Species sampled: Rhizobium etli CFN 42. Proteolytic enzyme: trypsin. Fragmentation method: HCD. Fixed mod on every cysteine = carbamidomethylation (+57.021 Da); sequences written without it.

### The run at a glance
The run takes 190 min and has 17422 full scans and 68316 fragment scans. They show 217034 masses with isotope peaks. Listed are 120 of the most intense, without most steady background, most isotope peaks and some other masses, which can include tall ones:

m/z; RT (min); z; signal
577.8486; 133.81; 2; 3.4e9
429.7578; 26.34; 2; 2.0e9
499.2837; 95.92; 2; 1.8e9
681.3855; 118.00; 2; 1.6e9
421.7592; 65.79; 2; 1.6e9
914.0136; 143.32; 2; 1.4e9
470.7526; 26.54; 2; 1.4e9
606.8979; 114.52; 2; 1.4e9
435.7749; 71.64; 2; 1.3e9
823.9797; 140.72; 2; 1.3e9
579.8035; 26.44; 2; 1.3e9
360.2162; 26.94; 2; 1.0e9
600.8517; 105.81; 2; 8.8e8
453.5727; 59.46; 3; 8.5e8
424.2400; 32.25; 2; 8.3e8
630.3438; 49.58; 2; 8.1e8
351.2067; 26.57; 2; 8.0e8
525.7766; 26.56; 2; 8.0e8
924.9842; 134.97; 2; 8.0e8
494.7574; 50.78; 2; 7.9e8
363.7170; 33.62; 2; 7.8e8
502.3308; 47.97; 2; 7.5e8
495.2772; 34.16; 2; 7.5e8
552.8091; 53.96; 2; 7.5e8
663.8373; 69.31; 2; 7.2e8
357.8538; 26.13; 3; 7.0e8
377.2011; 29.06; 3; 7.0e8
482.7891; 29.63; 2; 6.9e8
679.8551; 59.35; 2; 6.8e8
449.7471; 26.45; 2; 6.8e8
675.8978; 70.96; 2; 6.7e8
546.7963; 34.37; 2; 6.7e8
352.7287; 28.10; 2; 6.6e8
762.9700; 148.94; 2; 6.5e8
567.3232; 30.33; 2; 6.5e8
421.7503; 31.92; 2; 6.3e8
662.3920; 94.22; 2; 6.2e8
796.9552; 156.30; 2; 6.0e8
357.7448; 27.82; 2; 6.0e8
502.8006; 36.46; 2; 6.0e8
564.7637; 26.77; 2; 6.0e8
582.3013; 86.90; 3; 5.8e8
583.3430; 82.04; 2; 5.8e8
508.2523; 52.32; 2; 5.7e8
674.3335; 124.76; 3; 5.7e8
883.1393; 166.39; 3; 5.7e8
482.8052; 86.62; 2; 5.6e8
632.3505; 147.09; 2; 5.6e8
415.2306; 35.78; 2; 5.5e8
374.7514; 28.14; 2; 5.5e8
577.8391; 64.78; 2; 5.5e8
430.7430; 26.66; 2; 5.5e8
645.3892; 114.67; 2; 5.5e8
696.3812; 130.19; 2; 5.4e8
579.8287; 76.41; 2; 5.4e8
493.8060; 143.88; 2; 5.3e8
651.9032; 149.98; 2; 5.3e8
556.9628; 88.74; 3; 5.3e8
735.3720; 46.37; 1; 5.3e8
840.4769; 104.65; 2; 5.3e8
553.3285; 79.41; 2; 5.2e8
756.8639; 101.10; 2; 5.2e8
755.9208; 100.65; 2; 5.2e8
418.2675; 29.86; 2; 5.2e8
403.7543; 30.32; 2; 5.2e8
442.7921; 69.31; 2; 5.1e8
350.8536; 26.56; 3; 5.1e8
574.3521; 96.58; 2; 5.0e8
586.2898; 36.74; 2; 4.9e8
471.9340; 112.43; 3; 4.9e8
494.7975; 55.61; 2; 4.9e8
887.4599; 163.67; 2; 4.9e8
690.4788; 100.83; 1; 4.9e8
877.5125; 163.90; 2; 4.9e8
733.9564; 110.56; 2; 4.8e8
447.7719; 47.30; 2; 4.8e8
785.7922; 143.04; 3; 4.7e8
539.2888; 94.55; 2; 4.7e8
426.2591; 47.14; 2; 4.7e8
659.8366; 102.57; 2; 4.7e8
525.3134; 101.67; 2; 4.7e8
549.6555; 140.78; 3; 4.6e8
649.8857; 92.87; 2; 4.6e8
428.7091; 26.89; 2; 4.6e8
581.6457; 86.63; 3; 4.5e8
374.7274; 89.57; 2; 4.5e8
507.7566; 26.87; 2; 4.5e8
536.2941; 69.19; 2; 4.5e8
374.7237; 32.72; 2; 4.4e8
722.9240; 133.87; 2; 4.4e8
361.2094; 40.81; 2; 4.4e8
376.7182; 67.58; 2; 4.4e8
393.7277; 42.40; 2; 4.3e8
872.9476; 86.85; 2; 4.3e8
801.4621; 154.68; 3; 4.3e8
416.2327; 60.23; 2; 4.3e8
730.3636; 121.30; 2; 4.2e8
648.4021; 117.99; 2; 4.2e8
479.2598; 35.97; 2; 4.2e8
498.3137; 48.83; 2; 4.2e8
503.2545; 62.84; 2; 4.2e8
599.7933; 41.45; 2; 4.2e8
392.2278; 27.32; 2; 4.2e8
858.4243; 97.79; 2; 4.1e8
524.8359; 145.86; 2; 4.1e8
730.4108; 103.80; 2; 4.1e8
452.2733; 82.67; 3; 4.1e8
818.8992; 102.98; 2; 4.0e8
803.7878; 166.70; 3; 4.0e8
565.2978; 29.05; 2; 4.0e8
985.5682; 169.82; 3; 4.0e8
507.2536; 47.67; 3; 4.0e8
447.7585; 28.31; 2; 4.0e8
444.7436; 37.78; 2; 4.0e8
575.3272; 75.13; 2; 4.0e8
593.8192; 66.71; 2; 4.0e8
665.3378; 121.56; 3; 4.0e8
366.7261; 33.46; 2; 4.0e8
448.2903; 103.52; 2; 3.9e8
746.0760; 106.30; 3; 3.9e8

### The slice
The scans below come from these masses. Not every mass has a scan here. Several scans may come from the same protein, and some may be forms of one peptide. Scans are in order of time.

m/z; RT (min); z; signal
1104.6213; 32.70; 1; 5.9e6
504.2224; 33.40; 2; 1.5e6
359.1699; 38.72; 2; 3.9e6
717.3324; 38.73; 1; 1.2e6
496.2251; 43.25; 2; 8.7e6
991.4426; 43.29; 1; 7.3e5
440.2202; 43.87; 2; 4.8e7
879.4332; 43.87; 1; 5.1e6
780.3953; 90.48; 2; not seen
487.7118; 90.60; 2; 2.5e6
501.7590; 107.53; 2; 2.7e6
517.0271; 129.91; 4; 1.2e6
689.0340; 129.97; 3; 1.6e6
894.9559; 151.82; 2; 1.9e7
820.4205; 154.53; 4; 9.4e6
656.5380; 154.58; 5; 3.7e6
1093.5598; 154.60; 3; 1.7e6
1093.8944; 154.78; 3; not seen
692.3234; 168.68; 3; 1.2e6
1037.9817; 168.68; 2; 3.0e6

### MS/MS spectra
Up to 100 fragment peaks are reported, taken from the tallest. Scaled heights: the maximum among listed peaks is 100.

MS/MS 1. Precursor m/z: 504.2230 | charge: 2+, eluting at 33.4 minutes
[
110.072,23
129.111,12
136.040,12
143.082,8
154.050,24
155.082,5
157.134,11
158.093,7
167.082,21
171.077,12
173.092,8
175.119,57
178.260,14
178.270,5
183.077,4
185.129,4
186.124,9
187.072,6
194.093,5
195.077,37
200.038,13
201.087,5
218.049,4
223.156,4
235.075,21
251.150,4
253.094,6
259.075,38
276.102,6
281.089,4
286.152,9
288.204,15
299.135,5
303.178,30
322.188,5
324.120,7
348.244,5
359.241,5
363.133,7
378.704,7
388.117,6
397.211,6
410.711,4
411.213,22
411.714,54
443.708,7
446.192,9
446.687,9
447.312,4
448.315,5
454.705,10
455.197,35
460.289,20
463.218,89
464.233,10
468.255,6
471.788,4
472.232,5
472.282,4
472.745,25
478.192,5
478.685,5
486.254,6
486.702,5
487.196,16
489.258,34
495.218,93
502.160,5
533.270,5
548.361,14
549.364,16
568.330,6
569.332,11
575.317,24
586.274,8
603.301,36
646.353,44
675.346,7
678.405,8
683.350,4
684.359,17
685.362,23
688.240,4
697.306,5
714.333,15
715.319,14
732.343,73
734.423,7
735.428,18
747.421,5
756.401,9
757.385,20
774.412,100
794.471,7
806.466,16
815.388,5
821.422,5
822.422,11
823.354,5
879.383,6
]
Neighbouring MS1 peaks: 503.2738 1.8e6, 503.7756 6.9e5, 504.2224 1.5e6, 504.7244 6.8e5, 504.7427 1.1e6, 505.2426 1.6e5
Call: QM[Oxidation]ENWQR
Confidence: 0.99
Source protein: Probable 3-oxoacyl-(Acyl-acp) synthase II protein (RHE_CH02476, Q2K7D3)
Peaks accounted for: p-H2O++ (495.218), y5 (732.343), y1 (175.119), b2-NH3 (259.075), y4 (603.301), y3 (489.258), y2 (303.178), y5-H2O (714.333), y5-NH3 (715.319), y2-NH3 (286.152), y4-NH3 (586.274), y1-NH3 (158.093), b3-NH3 (388.117), b2 (276.102), y6 (879.383), y3-NH3 (472.232), b4-NH3 (502.160), b5-NH3 (688.240)
Likely co-fragmented peptide: SM[Oxidation]QADTALR [z=2] - b2 (235.075), y2 (288.204), y3 (359.241), b3 (363.133), y4 (460.289), y5 (575.317), y6 (646.353), y7 (774.412)

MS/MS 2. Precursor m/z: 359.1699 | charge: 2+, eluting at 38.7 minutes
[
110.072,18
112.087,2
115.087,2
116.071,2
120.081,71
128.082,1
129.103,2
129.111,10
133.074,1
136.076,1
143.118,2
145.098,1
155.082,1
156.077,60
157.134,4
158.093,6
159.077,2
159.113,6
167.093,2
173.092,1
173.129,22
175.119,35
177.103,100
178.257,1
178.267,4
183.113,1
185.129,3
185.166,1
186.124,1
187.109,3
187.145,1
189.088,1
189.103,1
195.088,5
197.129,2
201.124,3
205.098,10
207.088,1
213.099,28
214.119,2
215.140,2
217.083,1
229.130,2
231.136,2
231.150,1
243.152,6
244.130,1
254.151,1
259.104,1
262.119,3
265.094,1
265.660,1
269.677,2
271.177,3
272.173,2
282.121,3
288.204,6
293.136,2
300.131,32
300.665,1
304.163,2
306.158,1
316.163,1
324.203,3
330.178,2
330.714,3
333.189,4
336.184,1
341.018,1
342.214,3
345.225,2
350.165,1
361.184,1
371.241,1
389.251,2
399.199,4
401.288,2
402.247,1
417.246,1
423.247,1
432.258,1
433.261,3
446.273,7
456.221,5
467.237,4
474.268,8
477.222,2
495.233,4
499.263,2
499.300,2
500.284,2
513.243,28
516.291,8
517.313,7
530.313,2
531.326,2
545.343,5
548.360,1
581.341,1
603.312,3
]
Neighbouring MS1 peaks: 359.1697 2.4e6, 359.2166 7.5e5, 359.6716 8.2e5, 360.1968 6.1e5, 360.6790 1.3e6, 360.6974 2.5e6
Call: GFGGVSGH
Confidence: 0.99
Source protein: Probable 3-oxoacyl-(Acyl-acp) synthase II protein (RHE_CH02476, Q2K7D3)
Peaks accounted for: a2 (177.103), Imm-F (120.081), y1 (156.077), y3 (300.131), y6 (513.243), y2 (213.099), Imm-H (110.072), b2 (205.098), int. VS-CO (159.113), y5 (456.221), y2-H2O (195.088), y6-H2O (495.233), y4 (399.199), y3-H2O (282.121), int. VS (187.109), b3 (262.119), int. GGV (214.119), int. GVS (244.130), p-H2O++ (350.165)

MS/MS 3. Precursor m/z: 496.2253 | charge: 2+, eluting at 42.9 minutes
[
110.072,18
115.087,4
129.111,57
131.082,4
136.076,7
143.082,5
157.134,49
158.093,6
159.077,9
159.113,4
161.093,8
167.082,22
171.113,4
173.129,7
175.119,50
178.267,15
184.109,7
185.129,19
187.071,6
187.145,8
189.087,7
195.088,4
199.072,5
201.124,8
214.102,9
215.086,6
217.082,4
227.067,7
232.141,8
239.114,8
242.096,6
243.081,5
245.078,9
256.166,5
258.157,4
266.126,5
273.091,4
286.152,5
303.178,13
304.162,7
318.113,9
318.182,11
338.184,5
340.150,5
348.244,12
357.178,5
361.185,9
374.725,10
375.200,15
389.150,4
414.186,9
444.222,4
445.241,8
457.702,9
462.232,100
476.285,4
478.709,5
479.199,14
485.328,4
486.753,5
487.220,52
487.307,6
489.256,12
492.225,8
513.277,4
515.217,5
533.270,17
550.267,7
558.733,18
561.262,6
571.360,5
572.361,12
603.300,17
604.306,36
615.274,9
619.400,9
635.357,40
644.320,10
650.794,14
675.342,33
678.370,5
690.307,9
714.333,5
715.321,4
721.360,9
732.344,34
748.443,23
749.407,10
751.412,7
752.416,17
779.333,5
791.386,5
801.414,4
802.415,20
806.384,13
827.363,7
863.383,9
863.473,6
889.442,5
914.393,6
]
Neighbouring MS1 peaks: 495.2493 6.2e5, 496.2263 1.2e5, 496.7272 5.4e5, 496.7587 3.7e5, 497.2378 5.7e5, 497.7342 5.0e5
Against scan 1, this peptide measures about 16.00 Da lighter. Shared peaks include scan 1's y1, y2, y3, y4 and y5. Shifted by that mass: scan 1's y6 to 863.383.
Call: QMENWQR
Confidence: 0.99
Source protein: Probable 3-oxoacyl-(Acyl-acp) synthase II protein (RHE_CH02476, Q2K7D3)
Peaks accounted for: p-H2O++ (487.220), y1 (175.119), y5 (732.344), y4 (603.300), y2 (303.178), y3 (489.256), y6 (863.383), y1-NH3 (158.093), b2-H2O (242.096), y2-NH3 (286.152), b2-NH3 (243.081), y5-H2O (714.333), b3 (389.150), y5-NH3 (715.321)

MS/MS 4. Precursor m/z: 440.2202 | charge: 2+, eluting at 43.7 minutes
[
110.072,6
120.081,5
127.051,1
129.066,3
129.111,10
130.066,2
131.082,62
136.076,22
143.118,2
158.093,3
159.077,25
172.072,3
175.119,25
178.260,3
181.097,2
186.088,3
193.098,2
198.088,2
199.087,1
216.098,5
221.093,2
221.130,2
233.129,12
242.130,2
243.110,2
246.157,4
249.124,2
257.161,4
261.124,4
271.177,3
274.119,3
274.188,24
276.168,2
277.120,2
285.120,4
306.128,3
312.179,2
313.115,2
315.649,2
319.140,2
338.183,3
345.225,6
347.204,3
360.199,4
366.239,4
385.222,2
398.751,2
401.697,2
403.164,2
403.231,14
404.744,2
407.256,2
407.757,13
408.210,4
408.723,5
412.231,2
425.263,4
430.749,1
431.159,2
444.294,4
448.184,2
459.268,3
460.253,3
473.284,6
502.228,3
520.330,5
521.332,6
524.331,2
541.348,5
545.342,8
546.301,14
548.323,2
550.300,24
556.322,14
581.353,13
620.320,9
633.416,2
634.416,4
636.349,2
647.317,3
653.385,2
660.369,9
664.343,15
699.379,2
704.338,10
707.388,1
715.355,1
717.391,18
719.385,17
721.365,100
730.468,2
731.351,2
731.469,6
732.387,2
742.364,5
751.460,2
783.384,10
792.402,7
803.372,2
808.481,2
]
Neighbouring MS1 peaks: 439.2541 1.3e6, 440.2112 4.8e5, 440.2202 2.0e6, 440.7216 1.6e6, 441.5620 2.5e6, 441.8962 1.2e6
Call: SAGNFEVR
Confidence: 0.99
Source protein: Probable 3-oxoacyl-(Acyl-acp) synthase II protein (RHE_CH02476, Q2K7D3)
Peaks accounted for: y6 (721.365), a2 (131.082), y1 (175.119), b2 (159.077), y4 (550.300), y2 (274.188), y5 (664.343), y3 (403.231), y6-NH3 (704.338), y7 (792.402), Imm-F (120.081), b3 (216.098), y2-NH3 (257.161), y5-NH3 (647.317), y1-NH3 (158.093), int. GN (172.072), int. AG (129.066), b3-H2O (198.088), int. GNF (319.140), b4-NH3 (313.115), int. GNFE (448.184), int. FE (277.120), y3-H2O (385.222), int. FE-CO (249.124), int. AGN (243.110)
Likely co-fragmented peptide: YGDTVAVR [z=2] - b2 (221.093), y3 (345.225), y4 (444.294), y5 (545.342), y6 (660.369), y7 (717.391)

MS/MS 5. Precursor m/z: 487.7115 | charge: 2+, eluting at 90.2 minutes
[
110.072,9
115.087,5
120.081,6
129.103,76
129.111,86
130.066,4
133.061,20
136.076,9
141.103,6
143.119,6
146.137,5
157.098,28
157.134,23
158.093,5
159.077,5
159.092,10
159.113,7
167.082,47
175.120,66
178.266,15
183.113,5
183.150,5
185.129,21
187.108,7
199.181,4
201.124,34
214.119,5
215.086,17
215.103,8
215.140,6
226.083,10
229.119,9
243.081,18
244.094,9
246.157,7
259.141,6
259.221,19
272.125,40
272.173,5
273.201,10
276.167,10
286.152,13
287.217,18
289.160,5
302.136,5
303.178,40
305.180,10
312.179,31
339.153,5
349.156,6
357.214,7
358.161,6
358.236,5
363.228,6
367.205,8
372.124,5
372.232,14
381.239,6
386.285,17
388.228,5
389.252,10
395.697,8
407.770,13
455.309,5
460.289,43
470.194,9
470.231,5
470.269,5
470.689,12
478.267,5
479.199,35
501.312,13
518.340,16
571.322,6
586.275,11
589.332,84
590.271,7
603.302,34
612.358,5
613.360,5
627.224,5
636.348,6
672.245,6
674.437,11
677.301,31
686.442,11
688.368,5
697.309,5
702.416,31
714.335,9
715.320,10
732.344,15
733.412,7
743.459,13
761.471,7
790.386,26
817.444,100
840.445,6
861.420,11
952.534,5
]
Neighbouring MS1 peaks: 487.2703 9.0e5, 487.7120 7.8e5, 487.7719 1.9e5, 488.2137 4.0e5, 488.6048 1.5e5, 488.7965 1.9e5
Against scan 3, this peptide measures about 17.03 Da lighter. Recurring here: that scan's y1, y2, y4 and y5. Moved by the same mass: scan 3's b3 to 372.124.
Call: [Gln->pyro-Glu]-QMENWQR
Confidence: 0.95
Source protein: Probable 3-oxoacyl-(Acyl-acp) synthase II protein (RHE_CH02476, Q2K7D3)
Peaks accounted for: y1 (175.120), y2 (303.178), p-NH3++ (479.199), y4 (603.302), b2 (243.081), a2 (215.086), y5 (732.344), y2-NH3 (286.152), y4-NH3 (586.275), Imm-W (159.092), y5-NH3 (715.320), y5-H2O (714.335), b5 (672.245), y5-NH3++ (358.161), b3 (372.124), y1-NH3 (158.093)
Likely co-fragmented peptide: GVDIEAITR [z=2] - b2 (157.098), b3 (272.125), y2 (276.167), y3 (389.252), y4 (460.289), y5 (589.332), y6 (702.416), y7 (817.444)

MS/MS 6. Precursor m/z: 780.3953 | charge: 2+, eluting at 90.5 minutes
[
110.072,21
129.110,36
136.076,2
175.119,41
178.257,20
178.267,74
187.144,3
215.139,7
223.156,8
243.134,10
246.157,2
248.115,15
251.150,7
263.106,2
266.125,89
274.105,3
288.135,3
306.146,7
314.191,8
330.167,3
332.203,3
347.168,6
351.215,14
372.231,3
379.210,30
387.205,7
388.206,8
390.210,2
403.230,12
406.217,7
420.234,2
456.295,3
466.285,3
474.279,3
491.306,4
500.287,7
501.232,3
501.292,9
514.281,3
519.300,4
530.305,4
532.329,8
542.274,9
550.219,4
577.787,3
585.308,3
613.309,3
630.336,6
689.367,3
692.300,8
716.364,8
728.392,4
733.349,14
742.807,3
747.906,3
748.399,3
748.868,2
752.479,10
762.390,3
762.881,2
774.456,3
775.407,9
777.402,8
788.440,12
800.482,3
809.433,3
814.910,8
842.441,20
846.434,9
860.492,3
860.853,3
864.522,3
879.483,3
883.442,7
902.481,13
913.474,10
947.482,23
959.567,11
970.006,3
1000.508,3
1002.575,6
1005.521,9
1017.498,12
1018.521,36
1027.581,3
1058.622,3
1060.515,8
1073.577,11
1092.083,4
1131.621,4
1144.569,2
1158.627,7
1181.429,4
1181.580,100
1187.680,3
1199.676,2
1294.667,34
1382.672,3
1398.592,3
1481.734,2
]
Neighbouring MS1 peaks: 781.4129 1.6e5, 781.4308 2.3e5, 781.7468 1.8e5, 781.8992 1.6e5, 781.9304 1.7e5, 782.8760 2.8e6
Call: GAHIYATISAVEGDR
Confidence: 0.99
Source protein: Probable 3-oxoacyl-(Acyl-acp) synthase II protein (RHE_CH02476, Q2K7D3)
Peaks accounted for: y11 (1181.580), b3 (266.125), y1 (175.119), y10 (1018.521), y12 (1294.667), b4 (379.210), y9 (947.482), Imm-H (110.072), b3-H2O (248.115), y7 (733.349), a4 (351.215), y8 (846.434), b5 (542.274), y13++ (716.364), int. HI-CO (223.156), int. HI (251.150), int. TI (215.139), y3 (347.168), b8-H2O (809.433), int. TI-CO (187.144), b6 (613.309), a5 (514.281), y10-H2O (1000.508), Imm-Y (136.076)

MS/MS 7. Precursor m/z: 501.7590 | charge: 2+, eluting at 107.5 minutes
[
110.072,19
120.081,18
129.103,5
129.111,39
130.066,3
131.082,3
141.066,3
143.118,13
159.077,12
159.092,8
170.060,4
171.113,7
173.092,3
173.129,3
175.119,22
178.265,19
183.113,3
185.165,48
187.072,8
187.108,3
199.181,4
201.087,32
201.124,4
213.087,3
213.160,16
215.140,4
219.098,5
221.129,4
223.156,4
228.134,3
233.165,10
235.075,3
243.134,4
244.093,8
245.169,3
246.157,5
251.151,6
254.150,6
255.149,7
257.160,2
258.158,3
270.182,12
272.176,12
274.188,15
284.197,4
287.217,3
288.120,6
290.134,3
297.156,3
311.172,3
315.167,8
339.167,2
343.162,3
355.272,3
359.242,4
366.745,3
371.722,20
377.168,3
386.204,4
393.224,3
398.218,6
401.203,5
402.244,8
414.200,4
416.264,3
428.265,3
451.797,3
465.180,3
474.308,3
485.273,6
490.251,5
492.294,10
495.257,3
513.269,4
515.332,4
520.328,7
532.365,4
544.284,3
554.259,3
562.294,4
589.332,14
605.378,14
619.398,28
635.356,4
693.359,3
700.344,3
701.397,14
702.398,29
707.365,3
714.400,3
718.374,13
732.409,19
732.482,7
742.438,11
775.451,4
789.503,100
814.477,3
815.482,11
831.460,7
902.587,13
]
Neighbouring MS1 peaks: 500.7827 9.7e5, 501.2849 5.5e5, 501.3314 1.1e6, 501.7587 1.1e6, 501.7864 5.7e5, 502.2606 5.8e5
Call: GEGVAVLSAEA
Confidence: 0.90
Source protein: Probable 3-oxoacyl-(Acyl-acp) synthase II protein (RHE_CH02476, Q2K7D3)
Peaks accounted for: y2-H2O (201.087), a2 (159.077), b2 (187.072), a4 (315.167), b3 (244.093), a6 (485.273), y5 (490.251), y2 (219.098), b6 (513.269), a5 (386.204), b5 (414.200), y3 (290.134), b6-H2O (495.257), b4 (343.162), y4 (377.168)
Likely co-fragmented peptide: WLGEVLQR [z=2] - y1 (175.119), y3 (416.264), y4 (515.332), y6 (701.397), y7 (814.477)

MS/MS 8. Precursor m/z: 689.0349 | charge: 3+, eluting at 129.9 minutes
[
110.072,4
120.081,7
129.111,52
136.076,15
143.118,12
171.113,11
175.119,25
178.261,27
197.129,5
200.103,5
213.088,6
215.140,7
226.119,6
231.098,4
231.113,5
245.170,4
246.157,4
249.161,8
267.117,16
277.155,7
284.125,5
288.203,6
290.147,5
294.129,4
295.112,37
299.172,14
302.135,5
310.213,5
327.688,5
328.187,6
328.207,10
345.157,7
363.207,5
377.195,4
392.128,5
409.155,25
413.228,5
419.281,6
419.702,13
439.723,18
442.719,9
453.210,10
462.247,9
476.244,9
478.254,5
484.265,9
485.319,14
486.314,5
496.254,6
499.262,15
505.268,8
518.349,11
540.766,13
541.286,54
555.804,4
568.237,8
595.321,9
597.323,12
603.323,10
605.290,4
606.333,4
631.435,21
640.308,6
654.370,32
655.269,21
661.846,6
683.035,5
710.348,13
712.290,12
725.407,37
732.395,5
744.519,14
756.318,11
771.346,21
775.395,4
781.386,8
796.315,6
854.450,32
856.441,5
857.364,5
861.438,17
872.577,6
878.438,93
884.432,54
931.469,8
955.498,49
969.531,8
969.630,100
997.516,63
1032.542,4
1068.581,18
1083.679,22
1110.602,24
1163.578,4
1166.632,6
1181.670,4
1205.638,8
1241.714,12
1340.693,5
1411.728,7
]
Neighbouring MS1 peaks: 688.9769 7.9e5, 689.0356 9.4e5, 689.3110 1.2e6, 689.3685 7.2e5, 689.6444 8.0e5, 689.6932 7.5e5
Call: AAERPDMILLTEAIGAHTR
Confidence: 0.99
Source protein: Probable 3-oxoacyl-(Acyl-acp) synthase II protein (RHE_CH02476, Q2K7D3)
Peaks accounted for: b9 (997.516), y5 (541.286), b8 (884.432), y9 (955.498), y7 (725.407), y8 (854.450), y6 (654.370), y1 (175.119), b10 (1110.602), b7 (771.346), y10 (1068.581), b9++ (499.262), b11-H2O++ (597.323), b8++ (442.719), y4 (484.265), b13 (1411.728), b12-H2O++ (661.846), b6 (640.308), a8 (856.441), int. TEA-H2O (284.125), y3 (413.228), p-H2O+++ (683.035), int. TEA (302.135), y7++ (363.207), y9++ (478.254), b12 (1340.693), y6++ (327.688), b11++ (606.333), b10++ (555.804), y11 (1181.670), Imm-H (110.072)

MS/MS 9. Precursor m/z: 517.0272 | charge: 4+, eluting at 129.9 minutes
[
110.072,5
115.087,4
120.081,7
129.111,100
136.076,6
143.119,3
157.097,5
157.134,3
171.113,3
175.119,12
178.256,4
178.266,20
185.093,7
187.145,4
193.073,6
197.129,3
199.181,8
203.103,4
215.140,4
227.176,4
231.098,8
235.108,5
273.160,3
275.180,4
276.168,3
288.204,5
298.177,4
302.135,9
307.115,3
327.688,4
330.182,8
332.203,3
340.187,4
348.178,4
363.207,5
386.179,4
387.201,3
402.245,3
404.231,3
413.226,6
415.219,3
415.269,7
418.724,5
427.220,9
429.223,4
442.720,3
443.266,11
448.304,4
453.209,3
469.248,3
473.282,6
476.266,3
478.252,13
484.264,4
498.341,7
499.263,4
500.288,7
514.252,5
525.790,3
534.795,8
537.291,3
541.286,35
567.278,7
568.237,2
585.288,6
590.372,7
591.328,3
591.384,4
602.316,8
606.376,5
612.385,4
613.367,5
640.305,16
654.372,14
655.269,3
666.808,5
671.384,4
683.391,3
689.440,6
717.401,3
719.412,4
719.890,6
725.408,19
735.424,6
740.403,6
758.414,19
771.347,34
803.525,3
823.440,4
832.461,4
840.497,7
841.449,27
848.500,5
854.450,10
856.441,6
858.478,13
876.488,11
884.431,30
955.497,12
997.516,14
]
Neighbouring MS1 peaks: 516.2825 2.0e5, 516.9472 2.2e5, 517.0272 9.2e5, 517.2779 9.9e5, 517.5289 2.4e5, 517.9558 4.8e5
The same neutral mass as scan 8, in a different charge state and at about the same time. The peaks in common include scan 8's y5, y6, y6++, y7, y7++, y8, y9 and y9++.
Call: AAERPDMILLTEAIGAHTR
Confidence: 0.99
Source protein: Probable 3-oxoacyl-(Acyl-acp) synthase II protein (RHE_CH02476, Q2K7D3)
Peaks accounted for: y5 (541.286), b7 (771.347), b8 (884.431), y7 (725.408), b6 (640.305), y6 (654.372), b9 (997.516), y9++ (478.252), y1 (175.119), y9 (955.497), y8 (854.450), int. TEA (302.135), y10++ (534.795), a8 (856.441), y3 (413.226), y7++ (363.207), Imm-H (110.072), y8-H2O++ (418.724), y6++ (327.688), b9++ (499.263), y4 (484.264), b7++ (386.179), a2 (115.087), b8++ (442.720), y10-H2O++ (525.790), y9-H2O++ (469.248), y2 (276.168), int. LTEA (415.219)

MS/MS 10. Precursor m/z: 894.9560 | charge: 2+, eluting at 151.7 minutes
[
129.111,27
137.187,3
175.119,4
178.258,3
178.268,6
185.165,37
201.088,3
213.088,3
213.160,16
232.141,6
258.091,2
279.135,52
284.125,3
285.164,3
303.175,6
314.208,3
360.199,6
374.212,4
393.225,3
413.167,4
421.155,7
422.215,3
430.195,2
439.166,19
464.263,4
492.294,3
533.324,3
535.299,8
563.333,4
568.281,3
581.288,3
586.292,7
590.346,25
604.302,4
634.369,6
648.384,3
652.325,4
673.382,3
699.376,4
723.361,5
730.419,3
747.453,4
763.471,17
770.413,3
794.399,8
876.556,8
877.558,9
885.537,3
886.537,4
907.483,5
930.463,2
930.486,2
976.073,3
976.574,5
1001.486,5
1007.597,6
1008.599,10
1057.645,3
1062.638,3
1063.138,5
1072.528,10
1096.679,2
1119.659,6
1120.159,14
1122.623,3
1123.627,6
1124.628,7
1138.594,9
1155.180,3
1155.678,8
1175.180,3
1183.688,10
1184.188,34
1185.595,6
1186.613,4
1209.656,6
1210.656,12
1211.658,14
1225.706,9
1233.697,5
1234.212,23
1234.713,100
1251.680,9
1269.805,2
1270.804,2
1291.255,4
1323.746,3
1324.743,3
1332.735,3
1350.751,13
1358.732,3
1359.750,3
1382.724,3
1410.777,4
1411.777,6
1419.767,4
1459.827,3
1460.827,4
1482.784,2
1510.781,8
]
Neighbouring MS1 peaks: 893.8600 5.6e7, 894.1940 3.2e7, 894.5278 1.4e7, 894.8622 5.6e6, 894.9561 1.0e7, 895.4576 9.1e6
Call: unidentified

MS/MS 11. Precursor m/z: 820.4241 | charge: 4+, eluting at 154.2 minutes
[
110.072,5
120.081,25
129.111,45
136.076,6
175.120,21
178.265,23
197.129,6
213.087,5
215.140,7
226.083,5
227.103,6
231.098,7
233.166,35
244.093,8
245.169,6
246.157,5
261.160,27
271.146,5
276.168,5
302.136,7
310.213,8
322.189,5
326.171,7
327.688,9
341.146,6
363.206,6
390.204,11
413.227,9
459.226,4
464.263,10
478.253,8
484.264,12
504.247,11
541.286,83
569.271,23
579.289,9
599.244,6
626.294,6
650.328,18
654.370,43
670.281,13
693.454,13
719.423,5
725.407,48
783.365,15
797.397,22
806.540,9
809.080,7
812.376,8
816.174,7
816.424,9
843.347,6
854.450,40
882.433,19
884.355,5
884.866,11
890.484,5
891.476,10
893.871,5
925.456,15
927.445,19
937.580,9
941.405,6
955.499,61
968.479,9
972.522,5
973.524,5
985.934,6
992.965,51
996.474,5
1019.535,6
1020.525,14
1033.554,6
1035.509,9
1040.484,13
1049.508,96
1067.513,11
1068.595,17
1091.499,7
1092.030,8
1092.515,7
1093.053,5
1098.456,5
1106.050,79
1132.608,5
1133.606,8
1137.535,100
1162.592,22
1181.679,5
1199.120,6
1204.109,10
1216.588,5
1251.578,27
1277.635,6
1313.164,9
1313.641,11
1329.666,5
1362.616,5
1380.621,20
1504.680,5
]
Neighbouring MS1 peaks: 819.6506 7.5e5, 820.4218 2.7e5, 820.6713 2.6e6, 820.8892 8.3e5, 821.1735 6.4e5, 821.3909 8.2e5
Against scan 8, the neutral mass is about 1213.58 Da heavier. Recurring here: that scan's y5, y6, y6++, y7, y7++, y8, y9 and y9++. Shifted by that mass, divided by the ion's charge: scan 8's b8++ to 1049.508 (b21++ here), b9++ to 1106.050 (b22++ here), b10++ to 1162.592 (b23++ here).
Call: SGESTHALVGGAFAAERPDMILLTEAIGAHTR
Confidence: 0.99
Source protein: Probable 3-oxoacyl-(Acyl-acp) synthase II protein (RHE_CH02476, Q2K7D3)
Peaks accounted for: b21++ (1049.508), y5 (541.286), b22++ (1106.050), y9 (955.499), b20++ (992.965), y7 (725.407), y6 (654.370), y8 (854.450), Imm-F (120.081), b23++ (1162.592), y1 (175.120), b19++ (927.445), b9 (882.433), b8 (783.365), b7 (670.281), y4 (484.264), b12 (1067.513), b24-H2O++ (1204.109), y6++ (327.688), a11 (968.479), b26++ (1313.164), y3 (413.227), y9++ (478.253), int. TEA (302.136), b24+++ (809.080), int. LT (215.140), int. TE (231.098), int. LT-H2O (197.129), b6 (599.244), y23++ (1199.120), y7++ (363.206), b25++ (1277.635), y28+++ (973.524), y5++ (271.146), Imm-H (110.072), int. PD (213.087), y2 (276.168), int. HAL (322.189), b11 (996.474)

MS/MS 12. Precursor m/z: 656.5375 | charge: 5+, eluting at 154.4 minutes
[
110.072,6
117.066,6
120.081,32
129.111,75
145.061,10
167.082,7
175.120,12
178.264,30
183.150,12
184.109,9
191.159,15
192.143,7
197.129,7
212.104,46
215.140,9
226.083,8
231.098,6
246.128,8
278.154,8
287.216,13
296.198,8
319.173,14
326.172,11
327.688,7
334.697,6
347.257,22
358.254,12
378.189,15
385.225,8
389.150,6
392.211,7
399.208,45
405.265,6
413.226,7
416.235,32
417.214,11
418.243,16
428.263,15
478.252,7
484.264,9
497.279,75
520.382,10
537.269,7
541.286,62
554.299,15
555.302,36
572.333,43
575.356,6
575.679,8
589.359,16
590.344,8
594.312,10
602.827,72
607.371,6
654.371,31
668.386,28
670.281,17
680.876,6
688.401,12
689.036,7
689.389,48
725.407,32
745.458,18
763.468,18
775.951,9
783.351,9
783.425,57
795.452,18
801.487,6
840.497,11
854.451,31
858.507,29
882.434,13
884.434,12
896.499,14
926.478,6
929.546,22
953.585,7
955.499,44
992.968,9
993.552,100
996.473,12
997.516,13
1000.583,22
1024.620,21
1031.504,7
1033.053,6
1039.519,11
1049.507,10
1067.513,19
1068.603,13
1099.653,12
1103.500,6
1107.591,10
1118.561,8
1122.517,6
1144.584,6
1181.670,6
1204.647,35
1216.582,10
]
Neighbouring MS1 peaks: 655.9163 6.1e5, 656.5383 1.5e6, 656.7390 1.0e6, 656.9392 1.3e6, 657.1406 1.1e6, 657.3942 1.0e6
The same neutral mass as scan 11, at another charge and at about the same time. Shared peaks include scan 11's y4, y5, y6, y6++, y7, y8, y9 and y9++.
Call: SGESTHALVGGAFAAERPDMILLTEAIGAHTR
Confidence: 0.99
Source protein: Probable 3-oxoacyl-(Acyl-acp) synthase II protein (RHE_CH02476, Q2K7D3)
Peaks accounted for: y5 (541.286), y9 (955.499), Imm-F (120.081), y7 (725.407), y8 (854.451), y6 (654.371), b12 (1067.513), b7 (670.281), y9+++ (319.173), b9 (882.434), b11 (996.473), y1 (175.120), a12 (1039.519), b21++ (1049.507), b2 (145.061), b20++ (992.968), y4 (484.264), y9++ (478.252), y19+++ (689.036), y3 (413.226), y6++ (327.688), a2 (117.066), Imm-H (110.072), y11 (1181.670), y19++ (1033.053)

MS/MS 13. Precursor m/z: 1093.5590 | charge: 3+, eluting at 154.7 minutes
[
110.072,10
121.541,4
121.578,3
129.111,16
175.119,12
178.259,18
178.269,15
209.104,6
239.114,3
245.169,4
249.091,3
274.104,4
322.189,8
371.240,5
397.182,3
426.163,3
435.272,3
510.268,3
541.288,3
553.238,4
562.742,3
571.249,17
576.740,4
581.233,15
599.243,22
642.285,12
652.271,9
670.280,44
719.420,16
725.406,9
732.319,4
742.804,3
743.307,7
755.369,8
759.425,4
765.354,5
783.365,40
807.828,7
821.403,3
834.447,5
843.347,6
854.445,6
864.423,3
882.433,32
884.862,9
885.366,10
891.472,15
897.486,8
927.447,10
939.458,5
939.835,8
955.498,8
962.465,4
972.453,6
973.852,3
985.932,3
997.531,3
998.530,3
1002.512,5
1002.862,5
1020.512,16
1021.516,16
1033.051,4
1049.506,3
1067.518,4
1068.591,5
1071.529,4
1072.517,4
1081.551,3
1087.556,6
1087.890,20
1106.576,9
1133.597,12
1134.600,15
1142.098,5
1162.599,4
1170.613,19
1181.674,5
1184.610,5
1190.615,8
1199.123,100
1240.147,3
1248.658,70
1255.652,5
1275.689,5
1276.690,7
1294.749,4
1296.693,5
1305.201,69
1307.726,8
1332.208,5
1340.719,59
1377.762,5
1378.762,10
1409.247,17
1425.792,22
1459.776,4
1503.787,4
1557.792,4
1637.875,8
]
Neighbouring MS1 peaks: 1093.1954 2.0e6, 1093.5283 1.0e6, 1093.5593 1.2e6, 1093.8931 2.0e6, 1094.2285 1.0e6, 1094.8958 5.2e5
The same neutral mass as scan 12, at another charge and at about the same time. Recurring here: scan 12's b21++, y1, y5, y7, y8, y9, y11 and y19++.
Call: SGESTHALVGGAFAAERPDMILLTEAIGAHTR
Confidence: 0.99
Source protein: Probable 3-oxoacyl-(Acyl-acp) synthase II protein (RHE_CH02476, Q2K7D3)
Peaks accounted for: y23++ (1199.123), y24++ (1248.658), y25++ (1305.201), y26++ (1340.719), b7 (670.280), b8 (783.365), b9 (882.433), b6 (599.243), y13 (1425.792), p-NH3+++ (1087.890), y22++ (1170.613), a6 (571.249), y27++ (1409.247), b6-H2O (581.233), y21-NH3++ (1133.597), y1 (175.119), a7 (642.285), Imm-H (110.072), b19++ (927.447), b7-H2O (652.271), y20++ (1106.576), y7 (725.406), int. HAL (322.189), y16++ (897.486), y15 (1637.875), y23-NH3++ (1190.615), a8 (755.369), y9 (955.498), p-H2O+++ (1087.556), y8 (854.445), int. HA (209.104), y25-NH3++ (1296.693), y11 (1181.674), b10 (939.458), b8-H2O (765.354), y21++ (1142.098), y26-NH3++ (1332.208), y10 (1068.591), b3 (274.104), b23++ (1162.599), y28++ (1459.776), y19++ (1033.051), y12 (1294.749), b12 (1067.518), y5 (541.288), int. TH (239.114), b9-H2O (864.423), b17++ (821.403), b21++ (1049.506), int. STHA (397.182), y24-NH3++ (1240.147), y18++ (997.531)

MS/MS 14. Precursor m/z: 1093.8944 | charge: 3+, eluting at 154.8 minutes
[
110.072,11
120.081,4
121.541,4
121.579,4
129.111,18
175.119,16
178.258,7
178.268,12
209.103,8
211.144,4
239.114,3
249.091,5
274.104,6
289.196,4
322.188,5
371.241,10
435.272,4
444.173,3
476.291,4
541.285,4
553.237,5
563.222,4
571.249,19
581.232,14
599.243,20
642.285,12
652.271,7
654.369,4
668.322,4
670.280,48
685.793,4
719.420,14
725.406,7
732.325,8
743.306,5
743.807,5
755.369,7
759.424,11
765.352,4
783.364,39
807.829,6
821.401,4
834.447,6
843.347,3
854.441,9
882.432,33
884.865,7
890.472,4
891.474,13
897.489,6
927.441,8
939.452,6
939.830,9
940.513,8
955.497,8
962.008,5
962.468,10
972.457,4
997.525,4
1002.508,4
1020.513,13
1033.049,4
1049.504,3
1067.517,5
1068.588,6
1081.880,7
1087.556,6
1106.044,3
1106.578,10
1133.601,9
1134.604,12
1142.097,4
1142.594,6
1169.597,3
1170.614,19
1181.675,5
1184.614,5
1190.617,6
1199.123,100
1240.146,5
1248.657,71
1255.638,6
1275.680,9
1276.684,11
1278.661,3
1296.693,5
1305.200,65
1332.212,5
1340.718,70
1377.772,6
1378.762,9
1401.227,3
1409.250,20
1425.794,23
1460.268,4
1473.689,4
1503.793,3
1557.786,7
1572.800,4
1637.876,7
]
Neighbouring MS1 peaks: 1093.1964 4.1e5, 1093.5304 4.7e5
Call: SGESTHALVGGAFAAERPDMILLTEAIGAHTR picked at isotope +1
Confidence: 0.99
Source protein: Probable 3-oxoacyl-(Acyl-acp) synthase II protein (RHE_CH02476, Q2K7D3)
Peaks accounted for: y23++ (1199.123), y24++ (1248.657), y26++ (1340.718), y25++ (1305.200), b7 (670.280), b8 (783.364), b9 (882.432), y13 (1425.794), y27++ (1409.250), b6 (599.243), y22++ (1170.614), a6 (571.249), y1 (175.119), b6-H2O (581.232), a7 (642.285), Imm-H (110.072), y20++ (1106.578), y8 (854.441), b19++ (927.441), y9 (955.497), int. HA (209.103), a8 (755.369), y7 (725.406), y15 (1637.876), b7-H2O (652.271), p-H2O+++ (1087.556), y21++ iso1 (1142.594), b10 (939.452), y16++ (897.489), y23-NH3++ (1190.617), b3 (274.104), y10 (1068.588), y26-NH3++ (1332.212), y11 (1181.675), y25-NH3++ (1296.693), y24-NH3++ (1240.146), b12 (1067.517), y17++ (962.008), int. HAL (322.188), y18++ (997.525), b8-H2O (765.352), b17++ (821.401), Imm-F (120.081), y6 (654.369), y21++ (1142.097), y19++ (1033.049), y5 (541.285), int. TH (239.114), b5-H2O (444.173), b21++ (1049.504), b22++ (1106.044)

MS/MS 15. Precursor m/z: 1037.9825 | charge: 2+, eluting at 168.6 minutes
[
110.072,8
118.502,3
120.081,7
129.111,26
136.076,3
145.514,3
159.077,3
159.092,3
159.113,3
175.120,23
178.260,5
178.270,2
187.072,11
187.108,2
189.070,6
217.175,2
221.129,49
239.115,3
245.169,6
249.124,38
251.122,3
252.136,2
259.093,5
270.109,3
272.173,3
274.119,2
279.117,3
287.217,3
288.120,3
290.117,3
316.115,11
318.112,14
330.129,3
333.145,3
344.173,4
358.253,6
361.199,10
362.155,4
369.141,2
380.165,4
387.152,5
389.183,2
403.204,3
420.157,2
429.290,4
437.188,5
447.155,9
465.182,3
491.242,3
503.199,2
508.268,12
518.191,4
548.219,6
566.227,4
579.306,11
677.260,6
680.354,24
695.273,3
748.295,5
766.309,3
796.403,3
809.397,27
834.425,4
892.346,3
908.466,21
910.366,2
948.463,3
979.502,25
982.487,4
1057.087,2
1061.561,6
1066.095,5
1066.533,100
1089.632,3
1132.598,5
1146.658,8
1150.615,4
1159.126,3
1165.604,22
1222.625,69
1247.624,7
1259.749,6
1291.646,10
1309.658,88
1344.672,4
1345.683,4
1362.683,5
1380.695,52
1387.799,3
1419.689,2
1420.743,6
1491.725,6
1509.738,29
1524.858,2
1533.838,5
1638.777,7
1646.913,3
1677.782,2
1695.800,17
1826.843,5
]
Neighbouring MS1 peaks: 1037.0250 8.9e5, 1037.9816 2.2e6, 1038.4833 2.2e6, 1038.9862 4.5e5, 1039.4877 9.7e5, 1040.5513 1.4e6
Call: TFMGEEASGVSAVETAFWR
Confidence: 0.99
Source protein: Probable 3-oxoacyl-(Acyl-acp) synthase II protein (RHE_CH02476, Q2K7D3)
Peaks accounted for: y9 (1066.533), y12 (1309.658), y11 (1222.625), y13 (1380.695), a2 (221.129), b2 (249.124), y14 (1509.738), y6 (809.397), y8 (979.502), y5 (680.354), y1 (175.120), y10 (1165.604), y7 (908.466), y16 (1695.800), int. MGE (318.112), y3 (508.268), y4 (579.306), int. GE (187.072), int. GEE (316.115), y2 (361.199), y12-H2O (1291.646), int. MGEE (447.155), Imm-F (120.081), y15 (1638.777), b6-H2O (677.260), int. MG (189.070), y14-H2O (1491.725), b5-H2O (548.219), b4 (437.188), b7-H2O (748.295), int. GEEA (387.152), int. EE (259.093), y13-H2O (1362.683), y17 (1826.843), b3-H2O (362.155), y2-NH3 (344.173), b3 (380.165), b5 (566.227), int. AS (159.077), b6 (695.273), Imm-W (159.092), b7 (766.309), b9-H2O (892.346), int. EEA (330.129), int. FM-CO (251.122), int. FM (279.117), int. EAS-H2O (270.109), int. EAS (288.120), y3-NH3 (491.242), int. FMGE (465.182), int. VS-CO (159.113), y16-H2O (1677.782), int. VS (187.108), b9 (910.366)

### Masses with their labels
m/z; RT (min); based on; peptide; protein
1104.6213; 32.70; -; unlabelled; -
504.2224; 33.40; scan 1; QM[Oxidation]ENWQR; Probable 3-oxoacyl-(Acyl-acp) synthase II protein (Q2K7D3)
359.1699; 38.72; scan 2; GFGGVSGH; Probable 3-oxoacyl-(Acyl-acp) synthase II protein (Q2K7D3)
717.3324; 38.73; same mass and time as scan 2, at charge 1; GFGGVSGH; Probable 3-oxoacyl-(Acyl-acp) synthase II protein (Q2K7D3)
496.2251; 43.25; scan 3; QMENWQR; Probable 3-oxoacyl-(Acyl-acp) synthase II protein (Q2K7D3)
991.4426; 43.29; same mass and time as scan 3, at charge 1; QMENWQR; Probable 3-oxoacyl-(Acyl-acp) synthase II protein (Q2K7D3)
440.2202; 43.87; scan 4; SAGNFEVR; Probable 3-oxoacyl-(Acyl-acp) synthase II protein (Q2K7D3)
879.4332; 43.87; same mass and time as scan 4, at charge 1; SAGNFEVR; Probable 3-oxoacyl-(Acyl-acp) synthase II protein (Q2K7D3)
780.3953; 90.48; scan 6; GAHIYATISAVEGDR; Probable 3-oxoacyl-(Acyl-acp) synthase II protein (Q2K7D3)
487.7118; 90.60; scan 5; [Gln->pyro-Glu]-QMENWQR; Probable 3-oxoacyl-(Acyl-acp) synthase II protein (Q2K7D3)
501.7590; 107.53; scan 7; GEGVAVLSAEA; Probable 3-oxoacyl-(Acyl-acp) synthase II protein (Q2K7D3)
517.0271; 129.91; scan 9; AAERPDMILLTEAIGAHTR; Probable 3-oxoacyl-(Acyl-acp) synthase II protein (Q2K7D3)
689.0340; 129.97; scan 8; AAERPDMILLTEAIGAHTR; Probable 3-oxoacyl-(Acyl-acp) synthase II protein (Q2K7D3)
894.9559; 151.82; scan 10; unlabelled; -
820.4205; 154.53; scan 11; SGESTHALVGGAFAAERPDMILLTEAIGAHTR; Probable 3-oxoacyl-(Acyl-acp) synthase II protein (Q2K7D3)
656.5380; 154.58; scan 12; SGESTHALVGGAFAAERPDMILLTEAIGAHTR; Probable 3-oxoacyl-(Acyl-acp) synthase II protein (Q2K7D3)
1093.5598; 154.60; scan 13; SGESTHALVGGAFAAERPDMILLTEAIGAHTR; Probable 3-oxoacyl-(Acyl-acp) synthase II protein (Q2K7D3)
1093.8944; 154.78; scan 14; SGESTHALVGGAFAAERPDMILLTEAIGAHTR picked at isotope +1; Probable 3-oxoacyl-(Acyl-acp) synthase II protein (Q2K7D3)
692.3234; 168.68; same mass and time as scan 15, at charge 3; TFMGEEASGVSAVETAFWR; Probable 3-oxoacyl-(Acyl-acp) synthase II protein (Q2K7D3)
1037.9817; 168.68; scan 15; TFMGEEASGVSAVETAFWR; Probable 3-oxoacyl-(Acyl-acp) synthase II protein (Q2K7D3)

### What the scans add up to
- Scans 1, 2, 3, 4, 5, 6, 7, 8, 9, 11, 12, 13, 14 and 15: 8 peptides of Probable 3-oxoacyl-(Acyl-acp) synthase II protein (RHE_CH02476, Q2K7D3). These scans cover residues 70-76, 171-189, 192-223, 261-275, 279-286, 333-340 and 391-401 of its 401 residues.